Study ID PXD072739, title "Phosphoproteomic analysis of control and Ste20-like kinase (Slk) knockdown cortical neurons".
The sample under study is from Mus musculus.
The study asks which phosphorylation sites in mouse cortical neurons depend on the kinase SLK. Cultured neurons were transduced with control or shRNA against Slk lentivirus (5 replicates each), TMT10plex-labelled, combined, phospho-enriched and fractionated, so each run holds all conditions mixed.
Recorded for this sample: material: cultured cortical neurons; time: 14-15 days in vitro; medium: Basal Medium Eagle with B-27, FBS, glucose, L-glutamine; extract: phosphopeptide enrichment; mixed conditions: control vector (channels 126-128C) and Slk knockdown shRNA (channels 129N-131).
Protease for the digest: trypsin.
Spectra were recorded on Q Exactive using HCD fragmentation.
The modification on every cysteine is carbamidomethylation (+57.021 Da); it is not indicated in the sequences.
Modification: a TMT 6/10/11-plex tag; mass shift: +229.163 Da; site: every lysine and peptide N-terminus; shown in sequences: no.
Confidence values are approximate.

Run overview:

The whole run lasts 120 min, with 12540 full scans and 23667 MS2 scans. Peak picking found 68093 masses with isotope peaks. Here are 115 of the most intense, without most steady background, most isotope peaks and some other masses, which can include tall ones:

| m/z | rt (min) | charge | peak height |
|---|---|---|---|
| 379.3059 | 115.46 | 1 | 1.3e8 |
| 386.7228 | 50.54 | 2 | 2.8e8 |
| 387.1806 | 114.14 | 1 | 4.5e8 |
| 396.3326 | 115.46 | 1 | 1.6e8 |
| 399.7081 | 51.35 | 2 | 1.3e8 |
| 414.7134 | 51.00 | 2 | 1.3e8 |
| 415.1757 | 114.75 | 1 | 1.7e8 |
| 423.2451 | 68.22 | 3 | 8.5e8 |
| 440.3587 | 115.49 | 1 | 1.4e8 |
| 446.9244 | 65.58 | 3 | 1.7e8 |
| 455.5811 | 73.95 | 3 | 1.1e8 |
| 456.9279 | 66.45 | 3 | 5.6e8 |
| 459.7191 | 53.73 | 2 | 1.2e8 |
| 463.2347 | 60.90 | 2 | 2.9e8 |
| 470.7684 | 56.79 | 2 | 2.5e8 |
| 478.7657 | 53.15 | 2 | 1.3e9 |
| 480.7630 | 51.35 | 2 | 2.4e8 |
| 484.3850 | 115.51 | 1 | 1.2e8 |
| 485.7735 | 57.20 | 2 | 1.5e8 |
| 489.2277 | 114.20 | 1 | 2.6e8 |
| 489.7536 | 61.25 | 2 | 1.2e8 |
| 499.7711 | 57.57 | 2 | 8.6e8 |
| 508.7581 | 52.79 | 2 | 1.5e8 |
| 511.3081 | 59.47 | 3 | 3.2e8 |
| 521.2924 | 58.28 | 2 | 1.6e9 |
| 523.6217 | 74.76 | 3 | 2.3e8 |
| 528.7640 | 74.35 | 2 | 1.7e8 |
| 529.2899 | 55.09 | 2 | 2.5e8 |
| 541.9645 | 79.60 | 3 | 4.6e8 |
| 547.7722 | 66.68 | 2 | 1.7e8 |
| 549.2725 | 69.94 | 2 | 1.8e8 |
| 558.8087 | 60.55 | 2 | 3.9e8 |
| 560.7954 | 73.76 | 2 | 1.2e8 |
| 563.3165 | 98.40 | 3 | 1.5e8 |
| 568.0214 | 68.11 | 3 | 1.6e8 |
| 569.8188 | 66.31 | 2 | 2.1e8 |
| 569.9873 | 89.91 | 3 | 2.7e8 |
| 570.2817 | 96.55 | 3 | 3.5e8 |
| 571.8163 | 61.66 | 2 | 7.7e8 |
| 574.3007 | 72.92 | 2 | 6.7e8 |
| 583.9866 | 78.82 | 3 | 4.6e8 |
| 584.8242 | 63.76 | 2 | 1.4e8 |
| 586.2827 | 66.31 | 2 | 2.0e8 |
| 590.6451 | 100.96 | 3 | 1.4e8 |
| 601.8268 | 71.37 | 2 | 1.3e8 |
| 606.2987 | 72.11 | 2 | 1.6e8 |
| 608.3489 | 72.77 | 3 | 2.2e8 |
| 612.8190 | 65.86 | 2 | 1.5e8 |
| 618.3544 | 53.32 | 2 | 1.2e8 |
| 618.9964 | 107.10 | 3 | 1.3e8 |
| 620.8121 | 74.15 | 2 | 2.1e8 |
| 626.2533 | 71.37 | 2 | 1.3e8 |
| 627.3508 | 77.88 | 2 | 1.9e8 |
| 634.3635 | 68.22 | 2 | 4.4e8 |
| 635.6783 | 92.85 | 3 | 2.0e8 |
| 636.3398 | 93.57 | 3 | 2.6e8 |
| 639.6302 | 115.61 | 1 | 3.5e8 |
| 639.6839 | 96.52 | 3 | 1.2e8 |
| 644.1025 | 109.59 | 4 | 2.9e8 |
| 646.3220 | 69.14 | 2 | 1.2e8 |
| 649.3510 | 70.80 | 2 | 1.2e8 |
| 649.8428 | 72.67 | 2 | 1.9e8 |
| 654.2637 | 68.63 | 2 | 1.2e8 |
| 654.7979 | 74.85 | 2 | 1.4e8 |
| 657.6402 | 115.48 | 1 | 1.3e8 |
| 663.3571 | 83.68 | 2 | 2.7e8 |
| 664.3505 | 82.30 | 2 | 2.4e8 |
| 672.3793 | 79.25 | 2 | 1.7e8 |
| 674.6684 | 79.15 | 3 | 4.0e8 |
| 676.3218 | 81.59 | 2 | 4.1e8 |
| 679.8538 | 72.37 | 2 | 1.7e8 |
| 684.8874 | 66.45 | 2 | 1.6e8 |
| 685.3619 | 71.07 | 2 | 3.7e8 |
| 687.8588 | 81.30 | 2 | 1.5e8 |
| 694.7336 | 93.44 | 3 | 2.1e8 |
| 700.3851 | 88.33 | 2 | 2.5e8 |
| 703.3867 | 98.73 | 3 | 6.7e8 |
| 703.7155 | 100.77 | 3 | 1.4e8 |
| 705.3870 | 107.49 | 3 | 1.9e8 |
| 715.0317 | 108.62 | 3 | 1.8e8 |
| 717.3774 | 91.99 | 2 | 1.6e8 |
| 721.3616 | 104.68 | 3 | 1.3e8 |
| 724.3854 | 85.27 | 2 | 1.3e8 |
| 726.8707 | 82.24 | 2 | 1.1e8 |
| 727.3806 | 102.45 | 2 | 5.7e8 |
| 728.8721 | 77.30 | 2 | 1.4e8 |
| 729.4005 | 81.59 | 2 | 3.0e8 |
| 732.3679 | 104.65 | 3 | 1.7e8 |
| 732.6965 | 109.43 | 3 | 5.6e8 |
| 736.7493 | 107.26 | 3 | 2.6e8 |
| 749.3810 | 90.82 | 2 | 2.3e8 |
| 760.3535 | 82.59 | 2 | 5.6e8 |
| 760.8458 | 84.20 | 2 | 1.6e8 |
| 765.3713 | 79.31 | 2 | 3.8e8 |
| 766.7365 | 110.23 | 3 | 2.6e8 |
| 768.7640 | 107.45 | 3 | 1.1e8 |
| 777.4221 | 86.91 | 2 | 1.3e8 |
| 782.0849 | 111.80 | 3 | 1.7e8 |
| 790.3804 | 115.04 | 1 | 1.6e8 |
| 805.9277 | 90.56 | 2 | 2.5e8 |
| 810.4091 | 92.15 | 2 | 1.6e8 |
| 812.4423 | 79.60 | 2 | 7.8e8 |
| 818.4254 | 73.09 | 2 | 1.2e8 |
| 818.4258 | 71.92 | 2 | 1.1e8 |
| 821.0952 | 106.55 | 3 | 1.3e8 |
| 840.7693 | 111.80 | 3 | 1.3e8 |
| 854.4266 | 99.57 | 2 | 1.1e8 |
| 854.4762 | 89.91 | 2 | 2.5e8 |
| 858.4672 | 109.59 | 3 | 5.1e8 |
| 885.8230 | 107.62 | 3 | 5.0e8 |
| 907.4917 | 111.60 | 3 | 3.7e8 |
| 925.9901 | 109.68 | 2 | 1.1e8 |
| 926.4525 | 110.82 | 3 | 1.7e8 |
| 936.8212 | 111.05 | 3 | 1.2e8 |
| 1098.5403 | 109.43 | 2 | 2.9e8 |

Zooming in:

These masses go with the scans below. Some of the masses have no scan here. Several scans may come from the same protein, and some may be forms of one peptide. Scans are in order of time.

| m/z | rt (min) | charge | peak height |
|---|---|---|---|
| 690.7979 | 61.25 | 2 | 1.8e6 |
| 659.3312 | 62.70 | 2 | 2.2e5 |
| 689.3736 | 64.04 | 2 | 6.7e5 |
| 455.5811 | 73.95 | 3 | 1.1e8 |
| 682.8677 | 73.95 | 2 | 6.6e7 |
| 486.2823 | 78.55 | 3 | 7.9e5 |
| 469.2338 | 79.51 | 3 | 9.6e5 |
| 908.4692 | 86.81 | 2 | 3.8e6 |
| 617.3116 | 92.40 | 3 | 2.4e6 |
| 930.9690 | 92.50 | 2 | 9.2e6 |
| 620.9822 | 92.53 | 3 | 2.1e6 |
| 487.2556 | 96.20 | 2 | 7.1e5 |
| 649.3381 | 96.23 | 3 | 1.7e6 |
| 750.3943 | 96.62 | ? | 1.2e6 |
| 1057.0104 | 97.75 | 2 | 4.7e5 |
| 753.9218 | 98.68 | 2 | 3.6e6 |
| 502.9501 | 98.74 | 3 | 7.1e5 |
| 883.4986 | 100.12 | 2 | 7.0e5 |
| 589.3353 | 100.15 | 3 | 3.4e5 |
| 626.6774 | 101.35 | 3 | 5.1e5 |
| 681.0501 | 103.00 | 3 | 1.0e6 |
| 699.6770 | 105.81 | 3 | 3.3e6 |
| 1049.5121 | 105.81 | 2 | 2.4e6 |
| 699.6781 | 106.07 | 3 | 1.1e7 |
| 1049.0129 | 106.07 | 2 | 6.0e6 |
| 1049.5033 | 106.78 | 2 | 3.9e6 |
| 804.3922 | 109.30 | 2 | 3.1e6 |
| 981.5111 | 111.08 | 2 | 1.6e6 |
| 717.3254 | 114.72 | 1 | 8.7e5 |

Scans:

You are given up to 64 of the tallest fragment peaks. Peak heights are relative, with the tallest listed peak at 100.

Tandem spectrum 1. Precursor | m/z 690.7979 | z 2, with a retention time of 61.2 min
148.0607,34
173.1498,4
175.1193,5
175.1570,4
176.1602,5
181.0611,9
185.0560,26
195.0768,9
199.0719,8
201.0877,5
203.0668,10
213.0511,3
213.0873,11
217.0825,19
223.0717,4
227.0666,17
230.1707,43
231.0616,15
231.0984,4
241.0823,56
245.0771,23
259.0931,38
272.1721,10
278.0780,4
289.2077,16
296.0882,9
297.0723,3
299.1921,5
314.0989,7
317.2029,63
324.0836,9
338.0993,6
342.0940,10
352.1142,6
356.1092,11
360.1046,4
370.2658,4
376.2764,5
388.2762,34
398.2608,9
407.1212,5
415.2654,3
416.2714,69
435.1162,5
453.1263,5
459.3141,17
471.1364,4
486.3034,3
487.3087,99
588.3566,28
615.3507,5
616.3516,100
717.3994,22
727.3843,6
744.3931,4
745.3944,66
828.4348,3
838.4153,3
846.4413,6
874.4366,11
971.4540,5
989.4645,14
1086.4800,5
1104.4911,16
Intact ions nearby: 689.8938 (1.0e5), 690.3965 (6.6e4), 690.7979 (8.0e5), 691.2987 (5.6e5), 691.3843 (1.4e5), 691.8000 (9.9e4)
Candidate peptides:
  SVAEEEDDEE - 99%
Assignments:
* 148.0607 = y_1
* 201.0877 = int AE
* 203.0668 = int DD-CO
* 217.0825 = int ED-CO
* 227.0666 = int ED-H2O
* 230.1707 = tag ion
* 231.0616 = int DD
* 245.0771 = int ED
* 259.0931 = y_2-H2O
* 289.2077 = a_1
* 317.2029 = b_1
* 342.0940 = int EDD-H2O
* 360.1046 = int EDD
* 388.2762 = a_2
* 398.2608 = b_2-H2O
* 416.2714 = b_2
* 459.3141 = a_3
* 487.3087 = b_3
* 588.3566 = a_4
* 616.3516 = b_4
* 717.3994 = a_5
* 727.3843 = b_5-H2O
* 745.3944 = b_5
* 846.4413 = a_6
* 874.4366 = b_6
* 971.4540 = b_7-H2O
* 989.4645 = b_7
* 1086.4800 = b_8-H2O
* 1104.4911 = b_8

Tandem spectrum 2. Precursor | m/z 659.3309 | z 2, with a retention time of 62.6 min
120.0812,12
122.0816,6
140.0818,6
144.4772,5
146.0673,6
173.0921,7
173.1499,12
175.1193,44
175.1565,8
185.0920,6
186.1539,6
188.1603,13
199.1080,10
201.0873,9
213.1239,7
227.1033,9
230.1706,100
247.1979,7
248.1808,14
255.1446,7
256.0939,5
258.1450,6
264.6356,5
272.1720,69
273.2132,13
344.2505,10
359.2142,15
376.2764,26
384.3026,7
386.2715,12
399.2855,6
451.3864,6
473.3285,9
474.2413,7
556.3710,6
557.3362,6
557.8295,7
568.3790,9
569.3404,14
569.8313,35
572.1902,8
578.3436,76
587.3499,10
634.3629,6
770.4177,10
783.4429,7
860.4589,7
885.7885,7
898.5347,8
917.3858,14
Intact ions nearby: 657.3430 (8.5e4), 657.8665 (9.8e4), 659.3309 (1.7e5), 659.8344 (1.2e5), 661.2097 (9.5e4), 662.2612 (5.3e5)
Candidate peptides: unassigned

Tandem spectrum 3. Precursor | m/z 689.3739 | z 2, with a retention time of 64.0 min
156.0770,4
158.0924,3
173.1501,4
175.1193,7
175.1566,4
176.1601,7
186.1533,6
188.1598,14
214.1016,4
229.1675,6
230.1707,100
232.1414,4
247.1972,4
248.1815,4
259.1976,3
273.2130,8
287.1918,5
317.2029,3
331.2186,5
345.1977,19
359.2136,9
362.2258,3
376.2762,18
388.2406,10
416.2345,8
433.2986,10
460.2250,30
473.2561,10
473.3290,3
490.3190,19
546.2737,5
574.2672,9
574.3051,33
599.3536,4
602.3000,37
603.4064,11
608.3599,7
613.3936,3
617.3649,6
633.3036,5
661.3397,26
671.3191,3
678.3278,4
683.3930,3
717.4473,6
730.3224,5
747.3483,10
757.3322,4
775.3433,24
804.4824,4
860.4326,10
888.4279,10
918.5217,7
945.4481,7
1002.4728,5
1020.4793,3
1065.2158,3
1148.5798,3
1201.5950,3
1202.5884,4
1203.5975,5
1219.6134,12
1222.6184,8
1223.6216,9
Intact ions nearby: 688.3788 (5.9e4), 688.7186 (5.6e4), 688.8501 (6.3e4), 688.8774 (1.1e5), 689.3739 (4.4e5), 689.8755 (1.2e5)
Candidate peptides:
  DDNSNLGGK - 99%
Assignments:
* 230.1707 = tag ion
* 317.2029 = a_1
* 345.1977 = b_1
* 376.2762 = y_1
* 433.2986 = y_2
* 460.2250 = b_2
* 490.3190 = y_3
* 546.2737 = a_3
* 574.2672 = b_3
* 603.4064 = y_4
* 717.4473 = y_5
* 747.3483 = a_5
* 757.3322 = b_5-H2O
* 775.3433 = b_5
* 804.4824 = y_6
* 860.4326 = a_6
* 888.4279 = b_6
* 918.5217 = y_7
* 945.4481 = b_7
* 1002.4728 = b_8

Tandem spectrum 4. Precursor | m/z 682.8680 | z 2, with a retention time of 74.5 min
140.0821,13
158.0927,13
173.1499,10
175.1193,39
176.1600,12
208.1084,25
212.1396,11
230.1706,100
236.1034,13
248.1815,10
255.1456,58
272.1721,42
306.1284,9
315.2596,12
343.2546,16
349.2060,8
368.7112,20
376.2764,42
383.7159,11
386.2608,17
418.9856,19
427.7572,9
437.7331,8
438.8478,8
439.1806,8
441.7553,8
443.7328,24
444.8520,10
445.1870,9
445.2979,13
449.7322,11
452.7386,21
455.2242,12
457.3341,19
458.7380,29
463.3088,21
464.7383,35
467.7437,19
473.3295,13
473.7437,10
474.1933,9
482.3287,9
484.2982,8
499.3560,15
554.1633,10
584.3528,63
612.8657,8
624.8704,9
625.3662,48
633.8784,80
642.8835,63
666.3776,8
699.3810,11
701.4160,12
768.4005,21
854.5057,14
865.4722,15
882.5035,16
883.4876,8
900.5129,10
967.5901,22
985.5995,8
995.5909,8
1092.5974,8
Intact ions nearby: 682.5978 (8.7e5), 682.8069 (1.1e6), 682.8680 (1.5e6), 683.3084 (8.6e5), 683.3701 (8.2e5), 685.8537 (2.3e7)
Candidate peptides:
  LRS[+79.9663]DGAAIPR - 99%
Assignments:
* 158.0927 = y_1-NH3
* 175.1193 = y_1
* 230.1706 = tag ion
* 255.1456 = y_2-NH3
* 272.1721 = y_2
* 315.2596 = a_1
* 343.2546 = b_1
* 441.7553 = b_7-H3PO4++
* 455.2242 = b_6++
* 482.3287 = b_2-NH3
* 499.3560 = b_2
* 584.3528 = y_6
* 633.8784 = p-H3PO4++
* 699.3810 = y_7
* 768.4005 = y_8-H3PO4
* 882.5035 = b_7-H3PO4
* 995.5909 = b_8-H3PO4

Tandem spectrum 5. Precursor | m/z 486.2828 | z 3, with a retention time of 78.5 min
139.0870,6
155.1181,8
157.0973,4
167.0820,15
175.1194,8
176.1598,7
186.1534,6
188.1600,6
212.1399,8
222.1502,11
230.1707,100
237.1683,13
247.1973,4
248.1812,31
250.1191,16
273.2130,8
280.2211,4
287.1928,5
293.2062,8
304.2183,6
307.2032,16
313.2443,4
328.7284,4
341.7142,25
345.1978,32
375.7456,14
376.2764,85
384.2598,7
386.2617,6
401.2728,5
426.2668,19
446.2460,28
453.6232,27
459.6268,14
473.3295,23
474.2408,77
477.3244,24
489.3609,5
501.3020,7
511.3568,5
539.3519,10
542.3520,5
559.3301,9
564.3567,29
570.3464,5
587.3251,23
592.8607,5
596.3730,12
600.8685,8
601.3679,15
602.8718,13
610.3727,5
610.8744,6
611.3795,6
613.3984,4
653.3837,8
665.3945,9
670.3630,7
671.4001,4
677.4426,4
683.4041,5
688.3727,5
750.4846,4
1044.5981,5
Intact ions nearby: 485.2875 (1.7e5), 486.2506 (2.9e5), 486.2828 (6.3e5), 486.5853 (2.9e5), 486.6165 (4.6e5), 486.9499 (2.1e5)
Candidate peptides:
  GRLGS[+79.9663]LSTK - 95%
Assignments:
* 222.1502 = b_2++
* 230.1707 = tag ion
* 287.1928 = b_1
* 307.2032 = b_4++
* 341.7142 = b_5-H3PO4++
* 376.2764 = y_1
* 426.2668 = b_2-NH3
* 453.6232 = p-H3PO4+++
* 477.3244 = y_2
* 539.3519 = b_3-NH3
* 564.3567 = y_3
* 596.3730 = b_4-NH3
* 613.3984 = b_4
* 677.4426 = y_4

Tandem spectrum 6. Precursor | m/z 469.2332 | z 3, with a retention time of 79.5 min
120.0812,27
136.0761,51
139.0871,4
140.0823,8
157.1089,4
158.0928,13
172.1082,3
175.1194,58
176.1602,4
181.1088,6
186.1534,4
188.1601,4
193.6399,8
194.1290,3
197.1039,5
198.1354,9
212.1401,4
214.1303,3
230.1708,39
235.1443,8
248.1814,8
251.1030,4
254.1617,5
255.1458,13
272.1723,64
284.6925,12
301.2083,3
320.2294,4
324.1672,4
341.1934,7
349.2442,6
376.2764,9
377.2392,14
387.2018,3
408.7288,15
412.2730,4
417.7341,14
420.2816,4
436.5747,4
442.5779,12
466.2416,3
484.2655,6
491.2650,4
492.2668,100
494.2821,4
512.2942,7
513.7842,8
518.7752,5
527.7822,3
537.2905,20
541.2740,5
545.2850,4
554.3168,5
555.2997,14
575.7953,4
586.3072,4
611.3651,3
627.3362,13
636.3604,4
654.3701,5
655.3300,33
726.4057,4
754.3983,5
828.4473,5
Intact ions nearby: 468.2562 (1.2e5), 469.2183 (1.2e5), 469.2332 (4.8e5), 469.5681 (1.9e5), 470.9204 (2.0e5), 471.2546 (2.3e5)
Candidate peptides:
  FDYVGRS[+79.9663]PR - 99%
Assignments:
* 120.0812 = Imm-F
* 136.0761 = Imm-Y
* 157.1089 = y_1-H2O
* 158.0928 = y_1-NH3
* 175.1194 = y_1
* 214.1303 = int GR
* 230.1708 = tag ion
* 254.1617 = y_2-H2O
* 255.1458 = y_2-NH3
* 272.1723 = y_2
* 341.1934 = y_3-H3PO4
* 349.2442 = a_1
* 377.2392 = b_1
* 408.7288 = y_7-H3PO4++
* 436.5747 = p-H3PO4+++
* 466.2416 = y_8-H3PO4++
* 484.2655 = b_6++
* 492.2668 = b_2
* 518.7752 = b_7-H3PO4++
* 554.3168 = y_5-H3PO4
* 627.3362 = a_3
* 655.3300 = b_3
* 726.4057 = a_4
* 754.3983 = b_4

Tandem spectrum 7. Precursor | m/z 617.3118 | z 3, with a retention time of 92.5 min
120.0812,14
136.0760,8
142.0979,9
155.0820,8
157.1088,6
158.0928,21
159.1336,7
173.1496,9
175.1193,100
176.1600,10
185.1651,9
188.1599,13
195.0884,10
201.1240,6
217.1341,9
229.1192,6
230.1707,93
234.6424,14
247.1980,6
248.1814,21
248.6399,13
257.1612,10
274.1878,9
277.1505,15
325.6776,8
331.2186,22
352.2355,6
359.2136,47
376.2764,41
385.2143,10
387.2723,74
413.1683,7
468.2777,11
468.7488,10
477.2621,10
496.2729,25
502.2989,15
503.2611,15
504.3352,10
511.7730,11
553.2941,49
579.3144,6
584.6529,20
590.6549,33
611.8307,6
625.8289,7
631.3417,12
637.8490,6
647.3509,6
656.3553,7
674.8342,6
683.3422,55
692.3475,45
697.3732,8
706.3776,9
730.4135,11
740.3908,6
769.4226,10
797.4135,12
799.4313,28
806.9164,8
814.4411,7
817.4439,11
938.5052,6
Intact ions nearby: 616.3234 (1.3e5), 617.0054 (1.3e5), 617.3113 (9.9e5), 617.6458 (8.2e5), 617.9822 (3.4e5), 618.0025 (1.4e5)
Candidate peptides:
  EHGPFRS[+79.9663]VEDLVR - 99%
Assignments:
* 120.0812 = Imm-F
* 155.0820 = int GP
* 157.1088 = y_1-H2O
* 158.0928 = y_1-NH3
* 175.1193 = y_1
* 195.0884 = int HG
* 201.1240 = int VE-CO
* 229.1192 = int VE
* 230.1707 = tag ion
* 248.6399 = b_2++
* 257.1612 = y_2-NH3
* 274.1878 = y_2
* 277.1505 = b_3++
* 325.6776 = b_4++
* 331.2186 = a_1
* 359.2136 = b_1
* 387.2723 = y_3
* 468.2777 = a_2
* 468.7488 = b_6-NH3++
* 477.2621 = b_6++
* 496.2729 = b_2
* 502.2989 = y_4
* 511.7730 = b_7-H3PO4++
* 553.2941 = b_3
* 584.6529 = p-H3PO4+++
* 625.8289 = b_9-H3PO4++
* 631.3417 = y_5
* 683.3422 = b_10-H3PO4++
* 697.3732 = y_12-H3PO4++
* 730.4135 = y_6
* 769.4226 = a_5
* 797.4135 = b_5
* 799.4313 = y_7-H3PO4

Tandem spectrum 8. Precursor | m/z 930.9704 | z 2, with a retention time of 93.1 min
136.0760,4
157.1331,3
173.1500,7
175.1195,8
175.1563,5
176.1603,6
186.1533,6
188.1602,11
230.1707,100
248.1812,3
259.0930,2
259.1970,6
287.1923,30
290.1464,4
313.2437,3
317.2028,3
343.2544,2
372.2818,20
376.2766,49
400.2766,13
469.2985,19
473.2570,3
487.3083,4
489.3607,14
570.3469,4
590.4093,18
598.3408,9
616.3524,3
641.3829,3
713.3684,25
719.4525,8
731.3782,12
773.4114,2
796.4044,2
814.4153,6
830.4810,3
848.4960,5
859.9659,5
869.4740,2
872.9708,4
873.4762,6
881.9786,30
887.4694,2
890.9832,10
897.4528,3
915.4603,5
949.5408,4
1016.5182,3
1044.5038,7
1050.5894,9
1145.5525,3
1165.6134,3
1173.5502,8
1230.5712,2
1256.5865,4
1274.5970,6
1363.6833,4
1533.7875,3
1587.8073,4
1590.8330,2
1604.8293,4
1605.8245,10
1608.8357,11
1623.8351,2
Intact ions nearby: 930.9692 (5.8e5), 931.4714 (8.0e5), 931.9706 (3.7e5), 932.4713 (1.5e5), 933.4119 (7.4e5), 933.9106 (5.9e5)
Candidate peptides:
  GLS[+79.9663]EDTTEETLK - 85%
  GLSEDT[+79.9663]TEETLK - 15%
Assignments, taking the likeliest candidate:
* 230.1707 = tag ion
* 259.0930 = int EE
* 259.1970 = a_1
* 287.1923 = b_1
* 372.2818 = a_2
* 376.2766 = y_1
* 400.2766 = b_2
* 469.2985 = b_3-H3PO4
* 489.3607 = y_2
* 590.4093 = y_3
* 598.3408 = b_4-H3PO4
* 713.3684 = b_5-H3PO4
* 719.4525 = y_4
* 814.4153 = b_6-H3PO4
* 830.4810 = y_5-H2O
* 848.4960 = y_5
* 881.9786 = p-H3PO4++
* 915.4603 = b_7-H3PO4
* 949.5408 = y_6
* 1044.5038 = b_8-H3PO4
* 1050.5894 = y_7
* 1165.6134 = y_8
* 1173.5502 = b_9-H3PO4
* 1274.5970 = b_10-H3PO4
* 1363.6833 = y_10-H3PO4

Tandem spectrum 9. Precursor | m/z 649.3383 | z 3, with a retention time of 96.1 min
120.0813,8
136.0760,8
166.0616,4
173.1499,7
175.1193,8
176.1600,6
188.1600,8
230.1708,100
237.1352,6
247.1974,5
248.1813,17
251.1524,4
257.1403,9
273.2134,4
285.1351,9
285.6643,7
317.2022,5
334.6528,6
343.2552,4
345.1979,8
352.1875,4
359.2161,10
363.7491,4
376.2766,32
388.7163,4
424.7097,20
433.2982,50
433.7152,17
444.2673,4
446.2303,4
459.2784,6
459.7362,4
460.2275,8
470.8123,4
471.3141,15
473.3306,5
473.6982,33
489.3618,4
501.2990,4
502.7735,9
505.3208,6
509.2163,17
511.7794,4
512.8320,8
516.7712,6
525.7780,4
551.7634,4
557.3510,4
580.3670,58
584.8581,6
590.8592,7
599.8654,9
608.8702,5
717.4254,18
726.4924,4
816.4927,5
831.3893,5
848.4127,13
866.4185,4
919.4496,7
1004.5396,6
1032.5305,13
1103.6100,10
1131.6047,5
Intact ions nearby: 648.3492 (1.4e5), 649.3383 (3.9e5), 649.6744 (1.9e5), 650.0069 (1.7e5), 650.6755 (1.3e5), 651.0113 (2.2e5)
Candidate peptides:
  DRS[+79.9663]YDALVHFGK - 99%
Assignments:
* 120.0813 = Imm-F
* 136.0760 = Imm-Y
* 230.1708 = tag ion
* 237.1352 = int VH
* 251.1524 = b_2++
* 257.1403 = int HF-CO
* 285.1351 = int HF
* 285.6643 = b_3-H3PO4++
* 317.2022 = a_1
* 334.6528 = b_3++
* 345.1979 = b_1
* 359.2161 = y_4++
* 376.2766 = y_1
* 424.7097 = b_5-H3PO4++
* 433.2982 = y_2
* 460.2275 = b_6-H3PO4++
* 473.6982 = b_5++
* 501.2990 = b_2
* 509.2163 = b_6++
* 516.7712 = b_7-H3PO4++
* 580.3670 = y_3
* 717.4254 = y_4
* 816.4927 = y_5
* 848.4127 = b_5-H3PO4
* 919.4496 = b_6-H3PO4
* 1032.5305 = b_7-H3PO4
* 1131.6047 = b_8-H3PO4

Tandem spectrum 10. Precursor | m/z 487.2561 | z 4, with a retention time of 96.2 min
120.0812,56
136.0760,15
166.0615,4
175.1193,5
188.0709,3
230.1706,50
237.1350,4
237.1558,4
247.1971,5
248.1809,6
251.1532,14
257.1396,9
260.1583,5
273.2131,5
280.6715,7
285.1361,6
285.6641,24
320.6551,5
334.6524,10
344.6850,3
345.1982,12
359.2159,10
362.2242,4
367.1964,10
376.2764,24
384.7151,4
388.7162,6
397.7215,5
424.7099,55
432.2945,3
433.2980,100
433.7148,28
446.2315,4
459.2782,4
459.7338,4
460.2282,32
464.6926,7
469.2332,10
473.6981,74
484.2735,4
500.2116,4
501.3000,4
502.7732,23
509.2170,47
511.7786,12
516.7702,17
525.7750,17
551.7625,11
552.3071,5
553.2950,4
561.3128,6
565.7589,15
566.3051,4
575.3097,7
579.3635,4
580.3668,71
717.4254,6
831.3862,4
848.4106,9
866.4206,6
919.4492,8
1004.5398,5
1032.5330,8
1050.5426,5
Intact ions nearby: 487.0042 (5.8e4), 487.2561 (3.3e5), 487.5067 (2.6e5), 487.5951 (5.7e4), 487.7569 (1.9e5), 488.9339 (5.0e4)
Same neutral mass as scan 9, in a different charge state and at about the same time. Shared peaks include that scan's b_3++, b_5++, b_6++, y_1, y_2, y_3, y_4 and y_4++.
Candidate peptides:
  DRS[+79.9663]YDALVHFGK - 99%
Assignments:
* 120.0812 = Imm-F
* 136.0760 = Imm-Y
* 230.1706 = tag ion
* 237.1350 = int VH
* 251.1532 = b_2++
* 257.1396 = int HF-CO
* 285.1361 = int HF
* 285.6641 = b_3-H3PO4++
* 334.6524 = b_3++
* 345.1982 = b_1
* 359.2159 = y_4++
* 367.1964 = b_4-H3PO4++
* 376.2764 = y_1
* 424.7099 = b_5-H3PO4++
* 433.2980 = y_2
* 460.2282 = b_6-H3PO4++
* 464.6926 = b_5-H2O++
* 473.6981 = b_5++
* 484.2735 = b_2-NH3
* 500.2116 = b_6-H2O++
* 501.3000 = b_2
* 509.2170 = b_6++
* 516.7702 = b_7-H3PO4++
* 565.7589 = b_7++
* 566.3051 = b_8-H3PO4++
* 580.3668 = y_3
* 717.4254 = y_4
* 848.4106 = b_5-H3PO4
* 919.4492 = b_6-H3PO4
* 1032.5330 = b_7-H3PO4

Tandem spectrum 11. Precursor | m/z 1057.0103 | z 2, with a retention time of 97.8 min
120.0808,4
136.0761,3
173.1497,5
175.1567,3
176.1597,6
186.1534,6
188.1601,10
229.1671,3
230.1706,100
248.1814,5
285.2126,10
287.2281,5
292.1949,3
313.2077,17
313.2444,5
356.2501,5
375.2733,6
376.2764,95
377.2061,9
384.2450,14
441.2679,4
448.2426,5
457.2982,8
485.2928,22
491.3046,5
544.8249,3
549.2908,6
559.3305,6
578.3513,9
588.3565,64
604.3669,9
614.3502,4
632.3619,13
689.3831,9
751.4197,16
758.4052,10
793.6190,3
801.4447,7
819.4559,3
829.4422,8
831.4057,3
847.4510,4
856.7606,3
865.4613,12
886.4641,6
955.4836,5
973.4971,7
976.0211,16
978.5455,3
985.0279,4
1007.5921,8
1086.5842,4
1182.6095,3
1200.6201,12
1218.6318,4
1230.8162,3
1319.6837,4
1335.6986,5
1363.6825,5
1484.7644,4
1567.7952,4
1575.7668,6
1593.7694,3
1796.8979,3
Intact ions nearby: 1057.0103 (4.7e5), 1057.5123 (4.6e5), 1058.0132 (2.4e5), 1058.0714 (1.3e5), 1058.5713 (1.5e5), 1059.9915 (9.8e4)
Candidate peptides:
  M[+15.9949]ATFGS[+79.9663]AGSINYPDK - 65%
  M[+15.9949]ATFGSAGS[+79.9663]INYPDK - 35%
Assignments, taking the likeliest candidate:
* 120.0808 = Imm-F
* 136.0761 = Imm-Y
* 230.1706 = tag ion
* 376.2764 = y_1
* 377.2061 = b_1
* 384.2450 = b_2-CH4SO
* 448.2426 = b_2
* 485.2928 = b_3-CH4SO
* 491.3046 = y_2
* 549.2908 = b_3
* 588.3565 = y_3
* 632.3619 = b_4-CH4SO
* 689.3831 = b_5-CH4SO
* 751.4197 = y_4
* 847.4510 = y_5-H2O
* 865.4613 = y_5
* 978.5455 = y_6
* 1319.6837 = y_11-H3PO4
* 1567.7952 = y_13-H3PO4

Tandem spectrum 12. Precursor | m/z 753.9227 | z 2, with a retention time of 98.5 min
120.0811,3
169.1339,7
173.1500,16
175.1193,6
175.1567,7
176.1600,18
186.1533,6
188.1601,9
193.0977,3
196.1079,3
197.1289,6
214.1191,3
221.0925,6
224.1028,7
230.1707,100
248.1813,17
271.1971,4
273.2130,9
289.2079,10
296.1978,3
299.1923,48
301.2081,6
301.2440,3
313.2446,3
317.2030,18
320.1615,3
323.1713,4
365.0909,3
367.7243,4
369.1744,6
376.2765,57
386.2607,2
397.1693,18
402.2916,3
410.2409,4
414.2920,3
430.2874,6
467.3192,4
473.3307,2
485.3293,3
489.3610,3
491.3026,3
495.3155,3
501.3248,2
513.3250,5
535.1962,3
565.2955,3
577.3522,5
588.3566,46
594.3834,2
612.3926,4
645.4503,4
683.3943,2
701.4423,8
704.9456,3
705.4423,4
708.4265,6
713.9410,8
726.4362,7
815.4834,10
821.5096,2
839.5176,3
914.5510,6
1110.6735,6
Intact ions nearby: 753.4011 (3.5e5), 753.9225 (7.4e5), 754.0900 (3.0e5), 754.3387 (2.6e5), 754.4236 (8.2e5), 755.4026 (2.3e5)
Candidate peptides:
  S[+79.9663]PVVNLPDK - 99%
Assignments:
* 230.1707 = tag ion
* 296.1978 = int PVV
* 369.1744 = a_1
* 376.2765 = y_1
* 397.1693 = b_1
* 410.2409 = int PVVN
* 491.3026 = y_2
* 495.3155 = b_3-H3PO4
* 565.2955 = a_3
* 588.3566 = y_3
* 594.3834 = b_4-H3PO4
* 701.4423 = y_4
* 708.4265 = b_5-H3PO4
* 815.4834 = y_5
* 821.5096 = b_6-H3PO4
* 914.5510 = y_6
* 1110.6735 = y_8

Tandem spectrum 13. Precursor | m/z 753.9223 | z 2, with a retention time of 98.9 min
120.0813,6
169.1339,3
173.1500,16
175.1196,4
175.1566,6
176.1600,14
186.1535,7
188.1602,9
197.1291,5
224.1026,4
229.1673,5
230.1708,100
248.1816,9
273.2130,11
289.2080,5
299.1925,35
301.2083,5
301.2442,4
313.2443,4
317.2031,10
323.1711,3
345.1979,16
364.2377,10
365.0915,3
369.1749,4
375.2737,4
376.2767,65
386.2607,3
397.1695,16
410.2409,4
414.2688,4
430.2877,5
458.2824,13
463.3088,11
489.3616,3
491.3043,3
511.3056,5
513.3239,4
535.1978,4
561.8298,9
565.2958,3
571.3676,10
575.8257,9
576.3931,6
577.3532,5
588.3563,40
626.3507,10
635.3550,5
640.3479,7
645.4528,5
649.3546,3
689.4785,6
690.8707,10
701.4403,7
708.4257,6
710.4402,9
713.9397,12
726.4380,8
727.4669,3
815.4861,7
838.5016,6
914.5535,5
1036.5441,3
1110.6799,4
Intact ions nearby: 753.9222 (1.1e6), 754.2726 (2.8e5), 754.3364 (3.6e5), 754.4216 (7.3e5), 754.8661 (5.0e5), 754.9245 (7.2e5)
Same precursor as scan 12 and at about the same time. Shared peaks include scan 12's b_1, y_1, y_2, y_3, y_4, y_5, y_6 and y_8.
Candidate peptides:
  S[+79.9663]PVVNLPDK - 99%
Assignments:
* 230.1708 = tag ion
* 369.1749 = a_1
* 376.2767 = y_1
* 397.1695 = b_1
* 410.2409 = int PVVN
* 491.3043 = y_2
* 565.2958 = a_3
* 588.3563 = y_3
* 701.4403 = y_4
* 708.4257 = b_5-H3PO4
* 815.4861 = y_5
* 914.5535 = y_6
* 1110.6799 = y_8

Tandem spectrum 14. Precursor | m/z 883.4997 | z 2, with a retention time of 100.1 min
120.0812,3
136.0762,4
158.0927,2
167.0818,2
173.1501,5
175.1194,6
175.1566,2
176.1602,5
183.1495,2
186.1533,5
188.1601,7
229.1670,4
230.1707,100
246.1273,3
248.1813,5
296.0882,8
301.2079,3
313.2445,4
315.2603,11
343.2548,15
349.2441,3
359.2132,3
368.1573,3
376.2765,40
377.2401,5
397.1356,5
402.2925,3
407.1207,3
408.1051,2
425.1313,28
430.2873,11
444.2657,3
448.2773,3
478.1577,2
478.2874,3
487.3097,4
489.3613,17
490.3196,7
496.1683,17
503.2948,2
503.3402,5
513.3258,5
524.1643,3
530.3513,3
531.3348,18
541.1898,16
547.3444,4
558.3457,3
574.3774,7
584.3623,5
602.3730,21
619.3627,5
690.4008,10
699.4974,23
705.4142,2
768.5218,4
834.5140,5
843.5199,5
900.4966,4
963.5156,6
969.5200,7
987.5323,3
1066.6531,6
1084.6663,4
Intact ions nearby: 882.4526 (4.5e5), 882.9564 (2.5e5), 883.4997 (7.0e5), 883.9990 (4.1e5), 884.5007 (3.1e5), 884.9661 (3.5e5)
Candidate peptides:
  LSTAPSNS[+79.9663]PILK - 99%
Assignments:
* 230.1707 = tag ion
* 315.2603 = a_1
* 343.2548 = b_1
* 376.2765 = y_1
* 402.2925 = a_2
* 430.2873 = b_2
* 489.3613 = y_2
* 503.3402 = a_3
* 513.3258 = b_3-H2O
* 531.3348 = b_3
* 574.3774 = a_4
* 584.3623 = b_4-H2O
* 602.3730 = b_4
* 699.4974 = y_4
* 768.5218 = y_5-H3PO4
* 834.5140 = p-H3PO4++
* 900.4966 = b_7
* 963.5156 = y_6-NH3
* 969.5200 = b_8-H3PO4
* 1066.6531 = y_8-H3PO4

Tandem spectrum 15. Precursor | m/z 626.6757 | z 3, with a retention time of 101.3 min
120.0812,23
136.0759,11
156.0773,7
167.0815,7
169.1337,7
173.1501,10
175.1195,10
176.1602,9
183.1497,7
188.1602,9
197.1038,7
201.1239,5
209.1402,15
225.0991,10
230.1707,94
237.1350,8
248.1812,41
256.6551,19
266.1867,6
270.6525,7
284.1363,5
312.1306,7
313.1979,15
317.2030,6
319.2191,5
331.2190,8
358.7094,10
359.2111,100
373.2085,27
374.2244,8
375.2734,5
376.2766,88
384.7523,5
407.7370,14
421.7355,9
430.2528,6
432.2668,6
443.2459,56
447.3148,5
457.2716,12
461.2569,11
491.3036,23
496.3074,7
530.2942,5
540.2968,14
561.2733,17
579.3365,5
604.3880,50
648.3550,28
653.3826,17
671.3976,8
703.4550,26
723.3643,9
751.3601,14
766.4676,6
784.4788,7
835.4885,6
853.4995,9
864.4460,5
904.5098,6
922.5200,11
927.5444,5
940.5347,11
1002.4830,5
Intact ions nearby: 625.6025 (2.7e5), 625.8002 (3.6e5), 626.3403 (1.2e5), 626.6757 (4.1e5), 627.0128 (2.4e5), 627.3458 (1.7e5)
Candidate peptides:
  SGS[+79.9663]PLLSSHVLDK - 99%
Assignments:
* 230.1707 = tag ion
* 312.1306 = int SSH
* 317.2030 = b_1
* 374.2244 = b_2
* 376.2766 = y_1
* 443.2459 = b_3-H3PO4
* 491.3036 = y_2
* 540.2968 = b_4-H3PO4
* 604.3880 = y_3
* 653.3826 = b_5-H3PO4
* 703.4550 = y_4
* 723.3643 = a_5
* 751.3601 = b_5
* 766.4676 = b_6-H3PO4
* 853.4995 = b_7-H3PO4
* 864.4460 = b_6
* 927.5444 = y_6
* 940.5347 = b_8-H3PO4

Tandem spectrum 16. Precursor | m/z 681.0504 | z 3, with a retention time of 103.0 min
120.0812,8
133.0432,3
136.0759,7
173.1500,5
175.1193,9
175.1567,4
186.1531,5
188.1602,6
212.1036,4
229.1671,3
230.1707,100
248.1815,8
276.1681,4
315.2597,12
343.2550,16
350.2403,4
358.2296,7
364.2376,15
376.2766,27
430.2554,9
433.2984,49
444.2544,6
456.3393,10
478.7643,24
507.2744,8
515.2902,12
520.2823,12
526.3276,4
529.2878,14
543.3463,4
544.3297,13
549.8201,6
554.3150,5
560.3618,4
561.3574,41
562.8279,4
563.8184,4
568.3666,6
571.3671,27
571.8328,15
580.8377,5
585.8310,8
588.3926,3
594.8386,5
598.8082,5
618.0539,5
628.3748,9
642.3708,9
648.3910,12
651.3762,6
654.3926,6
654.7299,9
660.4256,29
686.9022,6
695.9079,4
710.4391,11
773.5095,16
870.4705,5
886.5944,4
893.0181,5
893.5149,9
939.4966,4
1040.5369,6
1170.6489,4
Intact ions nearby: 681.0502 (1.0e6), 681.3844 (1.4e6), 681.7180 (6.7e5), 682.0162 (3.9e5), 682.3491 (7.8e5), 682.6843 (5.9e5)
Candidate peptides:
  ILDRCS[+79.9663]TILVQGK - 95%
Assignments:
* 133.0432 = Imm-C(cam)
* 230.1707 = tag ion
* 315.2597 = a_1
* 343.2550 = b_1
* 364.2376 = b_4++
* 376.2766 = y_1
* 433.2984 = y_2
* 444.2544 = b_5++
* 456.3393 = b_2
* 478.7643 = b_6-H3PO4++
* 529.2878 = b_7-H3PO4++
* 543.3463 = y_3-H2O
* 544.3297 = y_3-NH3
* 561.3574 = y_3
* 571.3671 = b_3
* 585.8310 = b_8-H3PO4++
* 642.3708 = b_9-H3PO4++
* 648.3910 = p-H3PO4+++
* 660.4256 = y_4
* 686.9022 = y_10-H3PO4++
* 710.4391 = b_4-NH3
* 773.5095 = y_5
* 870.4705 = b_5-NH3
* 886.5944 = y_6
* 1170.6489 = b_8-H3PO4

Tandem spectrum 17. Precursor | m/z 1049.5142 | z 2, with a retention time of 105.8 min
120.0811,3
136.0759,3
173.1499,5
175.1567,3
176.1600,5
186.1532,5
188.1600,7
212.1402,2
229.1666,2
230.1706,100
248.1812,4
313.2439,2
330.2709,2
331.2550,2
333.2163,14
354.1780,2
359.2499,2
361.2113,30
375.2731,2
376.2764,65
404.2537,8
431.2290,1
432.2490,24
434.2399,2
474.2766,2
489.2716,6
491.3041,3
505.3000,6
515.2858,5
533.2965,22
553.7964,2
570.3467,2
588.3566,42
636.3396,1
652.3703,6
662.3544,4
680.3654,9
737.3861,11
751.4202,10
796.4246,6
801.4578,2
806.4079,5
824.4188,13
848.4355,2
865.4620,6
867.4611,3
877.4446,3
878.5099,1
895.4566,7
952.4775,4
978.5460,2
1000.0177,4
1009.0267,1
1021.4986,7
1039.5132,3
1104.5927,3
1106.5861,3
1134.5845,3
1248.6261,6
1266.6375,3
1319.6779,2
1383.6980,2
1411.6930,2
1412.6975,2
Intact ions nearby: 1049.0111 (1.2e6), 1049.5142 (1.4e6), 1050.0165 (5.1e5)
Candidate peptides:
  MATFGSAGS[+79.9663]INYPDK isolated at M+1 - 99%
Assignments:
* 120.0811 = Imm-F
* 136.0759 = Imm-Y
* 230.1706 = tag ion
* 333.2163 = a_1
* 359.2499 = y_1-NH3
* 361.2113 = b_1
* 376.2764 = y_1
* 404.2537 = a_2
* 432.2490 = b_2
* 474.2766 = y_2-NH3
* 491.3041 = y_2
* 505.3000 = a_3
* 515.2858 = b_3-H2O
* 533.2965 = b_3
* 570.3467 = y_3-H2O
* 588.3566 = y_3
* 652.3703 = a_4
* 662.3544 = b_4-H2O
* 680.3654 = b_4
* 737.3861 = b_5
* 751.4202 = y_4
* 796.4246 = a_6
* 806.4079 = b_6-H2O
* 824.4188 = b_6
* 848.4355 = y_5-NH3
* 865.4620 = y_5
* 867.4611 = a_7
* 877.4446 = b_7-H2O
* 895.4566 = b_7
* 952.4775 = b_8
* 978.5460 = y_6
* 1000.0177 = p-H3PO4++
* 1021.4986 = b_9-H3PO4
* 1104.5927 = y_8-H3PO4
* 1134.5845 = b_10-H3PO4
* 1248.6261 = b_11-H3PO4
* 1319.6779 = y_11-H3PO4
* 1411.6930 = b_12-H3PO4
* 1412.6975 = b_12-H3PO4 isotope

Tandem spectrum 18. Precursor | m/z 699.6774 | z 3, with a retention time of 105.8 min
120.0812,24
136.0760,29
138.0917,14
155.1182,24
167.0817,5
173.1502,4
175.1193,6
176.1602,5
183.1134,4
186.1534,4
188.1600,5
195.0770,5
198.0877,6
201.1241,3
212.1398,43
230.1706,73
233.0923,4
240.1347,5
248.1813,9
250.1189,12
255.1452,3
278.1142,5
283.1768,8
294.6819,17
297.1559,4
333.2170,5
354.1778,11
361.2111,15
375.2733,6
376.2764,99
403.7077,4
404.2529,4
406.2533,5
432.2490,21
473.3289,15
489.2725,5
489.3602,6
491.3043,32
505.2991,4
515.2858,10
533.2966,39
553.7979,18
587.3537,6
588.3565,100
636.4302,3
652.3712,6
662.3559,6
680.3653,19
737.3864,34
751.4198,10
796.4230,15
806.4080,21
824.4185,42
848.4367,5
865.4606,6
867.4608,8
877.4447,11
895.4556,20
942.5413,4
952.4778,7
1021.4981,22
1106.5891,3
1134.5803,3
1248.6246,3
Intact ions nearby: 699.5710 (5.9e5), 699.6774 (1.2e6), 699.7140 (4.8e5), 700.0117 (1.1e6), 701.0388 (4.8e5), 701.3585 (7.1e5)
Candidate peptides:
  MATFGSAGS[+79.9663]INYPDK - 99%
Assignments:
* 120.0812 = Imm-F
* 136.0760 = Imm-Y
* 230.1706 = tag ion
* 250.1189 = int NY-CO
* 278.1142 = int NY
* 294.6819 = y_3++
* 333.2170 = a_1
* 361.2111 = b_1
* 376.2764 = y_1
* 404.2529 = a_2
* 432.2490 = b_2
* 491.3043 = y_2
* 505.2991 = a_3
* 515.2858 = b_3-H2O
* 533.2966 = b_3
* 588.3565 = y_3
* 652.3712 = a_4
* 662.3559 = b_4-H2O
* 680.3653 = b_4
* 737.3864 = b_5
* 751.4198 = y_4
* 796.4230 = a_6
* 806.4080 = b_6-H2O
* 824.4185 = b_6
* 848.4367 = y_5-NH3
* 865.4606 = y_5
* 867.4608 = a_7
* 877.4447 = b_7-H2O
* 895.4556 = b_7
* 952.4778 = b_8
* 1021.4981 = b_9-H3PO4
* 1134.5803 = b_10-H3PO4
* 1248.6246 = b_11-H3PO4

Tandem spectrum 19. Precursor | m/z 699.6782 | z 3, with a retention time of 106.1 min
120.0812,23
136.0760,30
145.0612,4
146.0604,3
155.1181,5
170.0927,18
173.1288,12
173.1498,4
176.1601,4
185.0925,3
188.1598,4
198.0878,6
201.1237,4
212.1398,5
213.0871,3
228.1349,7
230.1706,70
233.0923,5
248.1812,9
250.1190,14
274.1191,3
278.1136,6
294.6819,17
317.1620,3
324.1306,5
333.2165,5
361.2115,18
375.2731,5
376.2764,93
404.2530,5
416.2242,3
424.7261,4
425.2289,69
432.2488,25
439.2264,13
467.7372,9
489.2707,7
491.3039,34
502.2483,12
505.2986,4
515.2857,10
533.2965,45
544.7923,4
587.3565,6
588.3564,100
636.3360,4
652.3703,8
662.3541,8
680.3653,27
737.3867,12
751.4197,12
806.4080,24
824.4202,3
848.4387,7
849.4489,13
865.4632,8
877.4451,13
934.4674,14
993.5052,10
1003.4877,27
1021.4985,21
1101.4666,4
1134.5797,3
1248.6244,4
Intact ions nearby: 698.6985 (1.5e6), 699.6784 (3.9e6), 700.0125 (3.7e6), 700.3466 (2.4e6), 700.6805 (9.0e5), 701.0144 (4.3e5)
The same precursor as scan 18 and at about the same time. A modification may sit on another residue here, which would move the fragments between the two sites. Recurring here: that scan's b_4, b_5, y_1, y_2, y_3, y_3++, y_4 and y_5.
Candidate peptides:
  MATFGS[+79.9663]AGSINYPDK - 99%
Assignments:
* 120.0812 = Imm-F
* 136.0760 = Imm-Y
* 145.0612 = int GS
* 173.1288 = int SI-CO
* 185.0925 = int PD-CO
* 201.1237 = int SI
* 213.0871 = int PD
* 228.1349 = int IN
* 230.1706 = tag ion
* 250.1190 = int NY-CO
* 278.1136 = int NY
* 294.6819 = y_3++
* 333.2165 = a_1
* 361.2115 = b_1
* 376.2764 = y_1
* 404.2530 = a_2
* 424.7261 = y_5-NH3++
* 432.2488 = b_2
* 491.3039 = y_2
* 505.2986 = a_3
* 515.2857 = b_3-H2O
* 533.2965 = b_3
* 588.3564 = y_3
* 652.3703 = a_4
* 662.3541 = b_4-H2O
* 680.3653 = b_4
* 737.3867 = b_5
* 751.4197 = y_4
* 806.4080 = b_6-H3PO4
* 848.4387 = y_5-NH3
* 865.4632 = y_5
* 877.4451 = b_7-H3PO4
* 934.4674 = b_8-H3PO4
* 1021.4985 = b_9-H3PO4
* 1101.4666 = b_9-H2O
* 1134.5797 = b_10-H3PO4
* 1248.6244 = b_11-H3PO4

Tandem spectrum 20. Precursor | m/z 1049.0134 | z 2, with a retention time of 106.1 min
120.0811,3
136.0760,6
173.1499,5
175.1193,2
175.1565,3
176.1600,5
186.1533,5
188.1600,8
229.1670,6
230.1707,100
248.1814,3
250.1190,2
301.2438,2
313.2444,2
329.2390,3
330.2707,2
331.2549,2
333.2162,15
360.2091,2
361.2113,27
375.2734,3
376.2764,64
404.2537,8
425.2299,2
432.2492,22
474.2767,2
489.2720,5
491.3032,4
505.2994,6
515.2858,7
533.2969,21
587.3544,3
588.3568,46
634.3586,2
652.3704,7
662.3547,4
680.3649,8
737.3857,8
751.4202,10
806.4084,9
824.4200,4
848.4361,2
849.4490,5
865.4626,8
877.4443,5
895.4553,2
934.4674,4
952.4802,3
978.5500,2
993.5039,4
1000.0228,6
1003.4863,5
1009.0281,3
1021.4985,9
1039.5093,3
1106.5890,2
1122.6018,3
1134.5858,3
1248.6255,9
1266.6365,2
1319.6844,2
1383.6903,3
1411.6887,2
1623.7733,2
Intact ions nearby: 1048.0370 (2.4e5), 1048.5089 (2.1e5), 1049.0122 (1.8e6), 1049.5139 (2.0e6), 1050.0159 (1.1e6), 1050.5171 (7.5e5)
Same neutral mass as scan 19, in a different charge state and at about the same time. A modification may sit on another residue here, which would move the fragments between the two sites. Shared peaks include scan 19's b_3, b_4, b_5, y_1, y_2, y_3, y_4 and y_5.
Candidate peptides:
  MATFGSAGS[+79.9663]INYPDK - 90%
  MATFGS[+79.9663]AGSINYPDK - 10%
Assignments, taking the likeliest candidate:
* 120.0811 = Imm-F
* 136.0760 = Imm-Y
* 230.1707 = tag ion
* 333.2162 = a_1
* 361.2113 = b_1
* 376.2764 = y_1
* 404.2537 = a_2
* 432.2492 = b_2
* 474.2767 = y_2-NH3
* 491.3032 = y_2
* 505.2994 = a_3
* 515.2858 = b_3-H2O
* 533.2969 = b_3
* 588.3568 = y_3
* 652.3704 = a_4
* 662.3547 = b_4-H2O
* 680.3649 = b_4
* 737.3857 = b_5
* 751.4202 = y_4
* 806.4084 = b_6-H2O
* 824.4200 = b_6
* 848.4361 = y_5-NH3
* 865.4626 = y_5
* 877.4443 = b_7-H2O
* 895.4553 = b_7
* 934.4674 = b_8-H2O
* 952.4802 = b_8
* 978.5500 = y_6
* 1000.0228 = p-H3PO4++
* 1021.4985 = b_9-H3PO4
* 1134.5858 = b_10-H3PO4
* 1248.6255 = b_11-H3PO4
* 1319.6844 = y_11-H3PO4
* 1411.6887 = b_12-H3PO4
* 1623.7733 = b_14-H3PO4

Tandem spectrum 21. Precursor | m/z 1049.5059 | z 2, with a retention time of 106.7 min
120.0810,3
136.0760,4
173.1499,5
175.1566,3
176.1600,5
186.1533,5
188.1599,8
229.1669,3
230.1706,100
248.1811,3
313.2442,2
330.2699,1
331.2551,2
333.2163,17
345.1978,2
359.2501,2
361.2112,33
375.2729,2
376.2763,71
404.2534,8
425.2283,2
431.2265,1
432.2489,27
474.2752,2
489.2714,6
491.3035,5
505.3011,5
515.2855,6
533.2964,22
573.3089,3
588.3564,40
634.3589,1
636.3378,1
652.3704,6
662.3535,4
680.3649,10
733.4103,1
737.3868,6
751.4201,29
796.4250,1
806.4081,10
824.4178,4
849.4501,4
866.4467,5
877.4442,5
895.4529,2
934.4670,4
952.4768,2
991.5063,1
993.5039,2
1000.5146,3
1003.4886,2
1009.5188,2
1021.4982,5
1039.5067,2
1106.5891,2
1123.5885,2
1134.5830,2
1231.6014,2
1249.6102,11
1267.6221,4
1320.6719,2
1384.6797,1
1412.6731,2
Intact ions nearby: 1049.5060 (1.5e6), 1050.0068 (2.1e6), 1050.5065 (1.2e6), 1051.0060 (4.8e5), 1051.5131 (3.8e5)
Candidate peptides:
  MATFGSAGS[+79.9663]INYPDK isolated at M+1 - 45%
  MATFGSAGSIN[+0.9840]Y[+79.9663]PDK - 45%
Assignments, taking the likeliest candidate:
* 120.0810 = Imm-F
* 136.0760 = Imm-Y
* 230.1706 = tag ion
* 333.2163 = a_1
* 359.2501 = y_1-NH3
* 361.2112 = b_1
* 376.2763 = y_1
* 404.2534 = a_2
* 432.2489 = b_2
* 474.2752 = y_2-NH3
* 491.3035 = y_2
* 505.3011 = a_3
* 515.2855 = b_3-H2O
* 533.2964 = b_3
* 588.3564 = y_3
* 652.3704 = a_4
* 662.3535 = b_4-H2O
* 680.3649 = b_4
* 733.4103 = y_4-H2O
* 737.3868 = b_5
* 751.4201 = y_4
* 796.4250 = a_6
* 806.4081 = b_6-H2O
* 824.4178 = b_6
* 877.4442 = b_7-H2O
* 895.4529 = b_7
* 934.4670 = b_8-H2O
* 952.4768 = b_8
* 1021.4982 = b_9-H3PO4
* 1134.5830 = b_10-H3PO4

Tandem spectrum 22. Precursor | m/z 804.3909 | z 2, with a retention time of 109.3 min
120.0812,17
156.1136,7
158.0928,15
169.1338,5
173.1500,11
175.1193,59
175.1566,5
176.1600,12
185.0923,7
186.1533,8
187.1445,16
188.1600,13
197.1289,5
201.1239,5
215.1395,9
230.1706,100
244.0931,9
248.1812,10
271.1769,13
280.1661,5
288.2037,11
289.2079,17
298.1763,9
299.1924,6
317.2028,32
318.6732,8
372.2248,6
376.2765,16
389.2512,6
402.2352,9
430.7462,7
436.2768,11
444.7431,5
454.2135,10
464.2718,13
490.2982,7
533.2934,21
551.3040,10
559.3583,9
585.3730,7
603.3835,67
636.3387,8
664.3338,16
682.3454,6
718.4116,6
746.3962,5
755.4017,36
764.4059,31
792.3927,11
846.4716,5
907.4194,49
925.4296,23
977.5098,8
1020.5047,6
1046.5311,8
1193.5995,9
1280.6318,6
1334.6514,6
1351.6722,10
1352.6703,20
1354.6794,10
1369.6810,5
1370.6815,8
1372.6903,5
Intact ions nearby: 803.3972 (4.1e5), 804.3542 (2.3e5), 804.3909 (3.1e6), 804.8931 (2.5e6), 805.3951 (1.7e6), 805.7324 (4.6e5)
Candidate peptides:
  SFS[+79.9663]MQDLTTIR - 99%
Assignments:
* 120.0812 = Imm-F
* 158.0928 = y_1-NH3
* 175.1193 = y_1
* 187.1445 = int LT-CO
* 197.1289 = int LT-H2O
* 215.1395 = int LT
* 230.1706 = tag ion
* 244.0931 = int QD
* 271.1769 = y_2-NH3
* 288.2037 = y_2
* 289.2079 = a_1
* 317.2028 = b_1
* 372.2248 = y_3-NH3
* 389.2512 = y_3
* 436.2768 = a_2
* 464.2718 = b_2
* 490.2982 = y_4
* 533.2934 = b_3-H3PO4
* 585.3730 = y_5-H2O
* 603.3835 = y_5
* 664.3338 = b_4-H3PO4
* 718.4116 = y_6
* 755.4017 = p-H3PO4++
* 792.3927 = b_5-H3PO4
* 846.4716 = y_7
* 907.4194 = b_6-H3PO4
* 977.5098 = y_8
* 1020.5047 = b_7-H3PO4
* 1046.5311 = y_9-H3PO4
* 1193.5995 = y_10-H3PO4

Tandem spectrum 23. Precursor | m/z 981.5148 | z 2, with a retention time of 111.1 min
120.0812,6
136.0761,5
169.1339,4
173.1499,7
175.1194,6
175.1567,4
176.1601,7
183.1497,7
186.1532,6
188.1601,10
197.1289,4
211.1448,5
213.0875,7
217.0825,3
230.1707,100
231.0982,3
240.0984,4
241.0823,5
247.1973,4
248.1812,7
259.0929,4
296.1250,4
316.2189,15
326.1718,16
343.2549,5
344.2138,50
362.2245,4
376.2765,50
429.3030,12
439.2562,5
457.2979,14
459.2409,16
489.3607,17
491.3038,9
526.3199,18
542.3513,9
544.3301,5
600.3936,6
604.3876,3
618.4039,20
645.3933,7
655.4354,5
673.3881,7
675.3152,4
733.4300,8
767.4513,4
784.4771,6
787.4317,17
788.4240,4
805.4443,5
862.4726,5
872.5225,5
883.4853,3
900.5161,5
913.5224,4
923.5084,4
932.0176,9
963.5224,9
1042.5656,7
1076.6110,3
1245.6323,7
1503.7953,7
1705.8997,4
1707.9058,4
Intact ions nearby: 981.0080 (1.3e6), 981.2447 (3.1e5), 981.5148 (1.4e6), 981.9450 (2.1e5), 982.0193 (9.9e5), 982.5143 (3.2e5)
Candidate peptides:
  NLS[+79.9663]FNITEDELK isolated at M+1 - 99%
Assignments:
* 120.0812 = Imm-F
* 213.0875 = int TE-H2O
* 230.1707 = tag ion
* 231.0982 = int TE
* 316.2189 = a_1
* 344.2138 = b_1
* 376.2765 = y_1
* 429.3030 = a_2
* 457.2979 = b_2
* 489.3607 = y_2
* 526.3199 = b_3-H3PO4
* 600.3936 = y_3-H2O
* 618.4039 = y_3
* 673.3881 = b_4-H3PO4
* 733.4300 = y_4
* 787.4317 = b_5-H3PO4
* 862.4726 = y_5
* 900.5161 = b_6-H3PO4
* 932.0176 = p-H3PO4++
* 963.5224 = y_6
* 1076.6110 = y_7
* 1245.6323 = b_9-H3PO4

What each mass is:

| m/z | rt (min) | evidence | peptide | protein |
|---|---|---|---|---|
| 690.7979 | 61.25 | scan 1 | SVAEEEDDEE | Ncl |
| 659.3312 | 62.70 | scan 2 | unassigned | - |
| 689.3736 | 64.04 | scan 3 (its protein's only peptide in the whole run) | DDNSNLGGK | Scg3 (rests on one peptide) |
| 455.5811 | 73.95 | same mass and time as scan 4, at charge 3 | LRS[+79.9663]DGAAIPR | Srgap3 |
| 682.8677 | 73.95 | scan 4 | LRS[+79.9663]DGAAIPR | Srgap3 |
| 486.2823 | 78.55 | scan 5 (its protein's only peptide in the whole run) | GRLGS[+79.9663]LSTK | Rasgrf1 (rests on one peptide) |
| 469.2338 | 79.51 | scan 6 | FDYVGRS[+79.9663]PR | Srgap3 |
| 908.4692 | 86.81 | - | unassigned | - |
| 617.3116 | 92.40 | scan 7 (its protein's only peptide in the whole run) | EHGPFRS[+79.9663]VEDLVR | Eepd1 (rests on one peptide) |
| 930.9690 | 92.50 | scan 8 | GLS[+79.9663]EDTTEETLK (site uncertain) | Ncl |
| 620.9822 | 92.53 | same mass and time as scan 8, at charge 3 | GLS[+79.9663]EDTTEETLK (site uncertain) | Ncl |
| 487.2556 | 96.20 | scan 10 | DRS[+79.9663]YDALVHFGK | Reep1 |
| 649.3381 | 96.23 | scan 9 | DRS[+79.9663]YDALVHFGK | Reep1 |
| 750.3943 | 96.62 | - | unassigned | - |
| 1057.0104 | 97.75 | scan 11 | M[+15.9949]ATFGS[+79.9663]AGSINYPDK (site uncertain) | Srgap3 |
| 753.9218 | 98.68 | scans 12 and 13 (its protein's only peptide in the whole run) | S[+79.9663]PVVNLPDK | Aplf (rests on one peptide) |
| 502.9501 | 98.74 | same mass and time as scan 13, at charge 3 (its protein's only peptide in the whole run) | S[+79.9663]PVVNLPDK | Aplf (rests on one peptide) |
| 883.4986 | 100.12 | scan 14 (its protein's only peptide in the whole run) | LSTAPSNS[+79.9663]PILK | Amotl1 (rests on one peptide) |
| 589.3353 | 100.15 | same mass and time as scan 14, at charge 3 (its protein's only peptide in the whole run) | LSTAPSNS[+79.9663]PILK | Amotl1 (rests on one peptide) |
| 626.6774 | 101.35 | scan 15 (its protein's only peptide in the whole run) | SGS[+79.9663]PLLSSHVLDK | Msantd3 (rests on one peptide) |
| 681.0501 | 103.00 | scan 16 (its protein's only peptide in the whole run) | ILDRCS[+79.9663]TILVQGK | Atp1a2 (rests on one peptide) |
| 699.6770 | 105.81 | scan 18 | MATFGSAGS[+79.9663]INYPDK | Srgap3 |
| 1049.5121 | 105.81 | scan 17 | MATFGSAGS[+79.9663]INYPDK isolated at M+1 | Srgap3 |
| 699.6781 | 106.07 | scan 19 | MATFGS[+79.9663]AGSINYPDK | Srgap3 |
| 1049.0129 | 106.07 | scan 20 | MATFGSAGS[+79.9663]INYPDK (site uncertain) | Srgap3 |
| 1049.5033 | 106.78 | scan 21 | MATFGSAGS[+79.9663]INYPDK isolated at M+1 (modification uncertain) | Srgap3 |
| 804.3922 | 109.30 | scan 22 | SFS[+79.9663]MQDLTTIR | Reep1 |
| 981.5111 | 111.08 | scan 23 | NLS[+79.9663]FNITEDELK isolated at M+1 | Ncl |
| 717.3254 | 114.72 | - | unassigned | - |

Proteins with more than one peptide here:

- Scans 1, 8 and 23: 3 peptides of Nucleolin (Ncl, P09405). These scans cover residues 238-247, 401-412 and 575-586 of its 707 residues.
- Scans 4, 6, 11, 17, 18, 19, 20 and 21: 3 peptides of SLIT-ROBO Rho GTPase-activating protein 3 (Srgap3, Q812A2). These scans cover residues 753-761, 856-865 and 914-928 of its 1099 residues.
- Scans 9, 10 and 22: 2 peptides of Receptor expression-enhancing protein 1 (Reep1, Q8BGH4). These scans cover residues 112-123 and 150-160 of its 201 residues.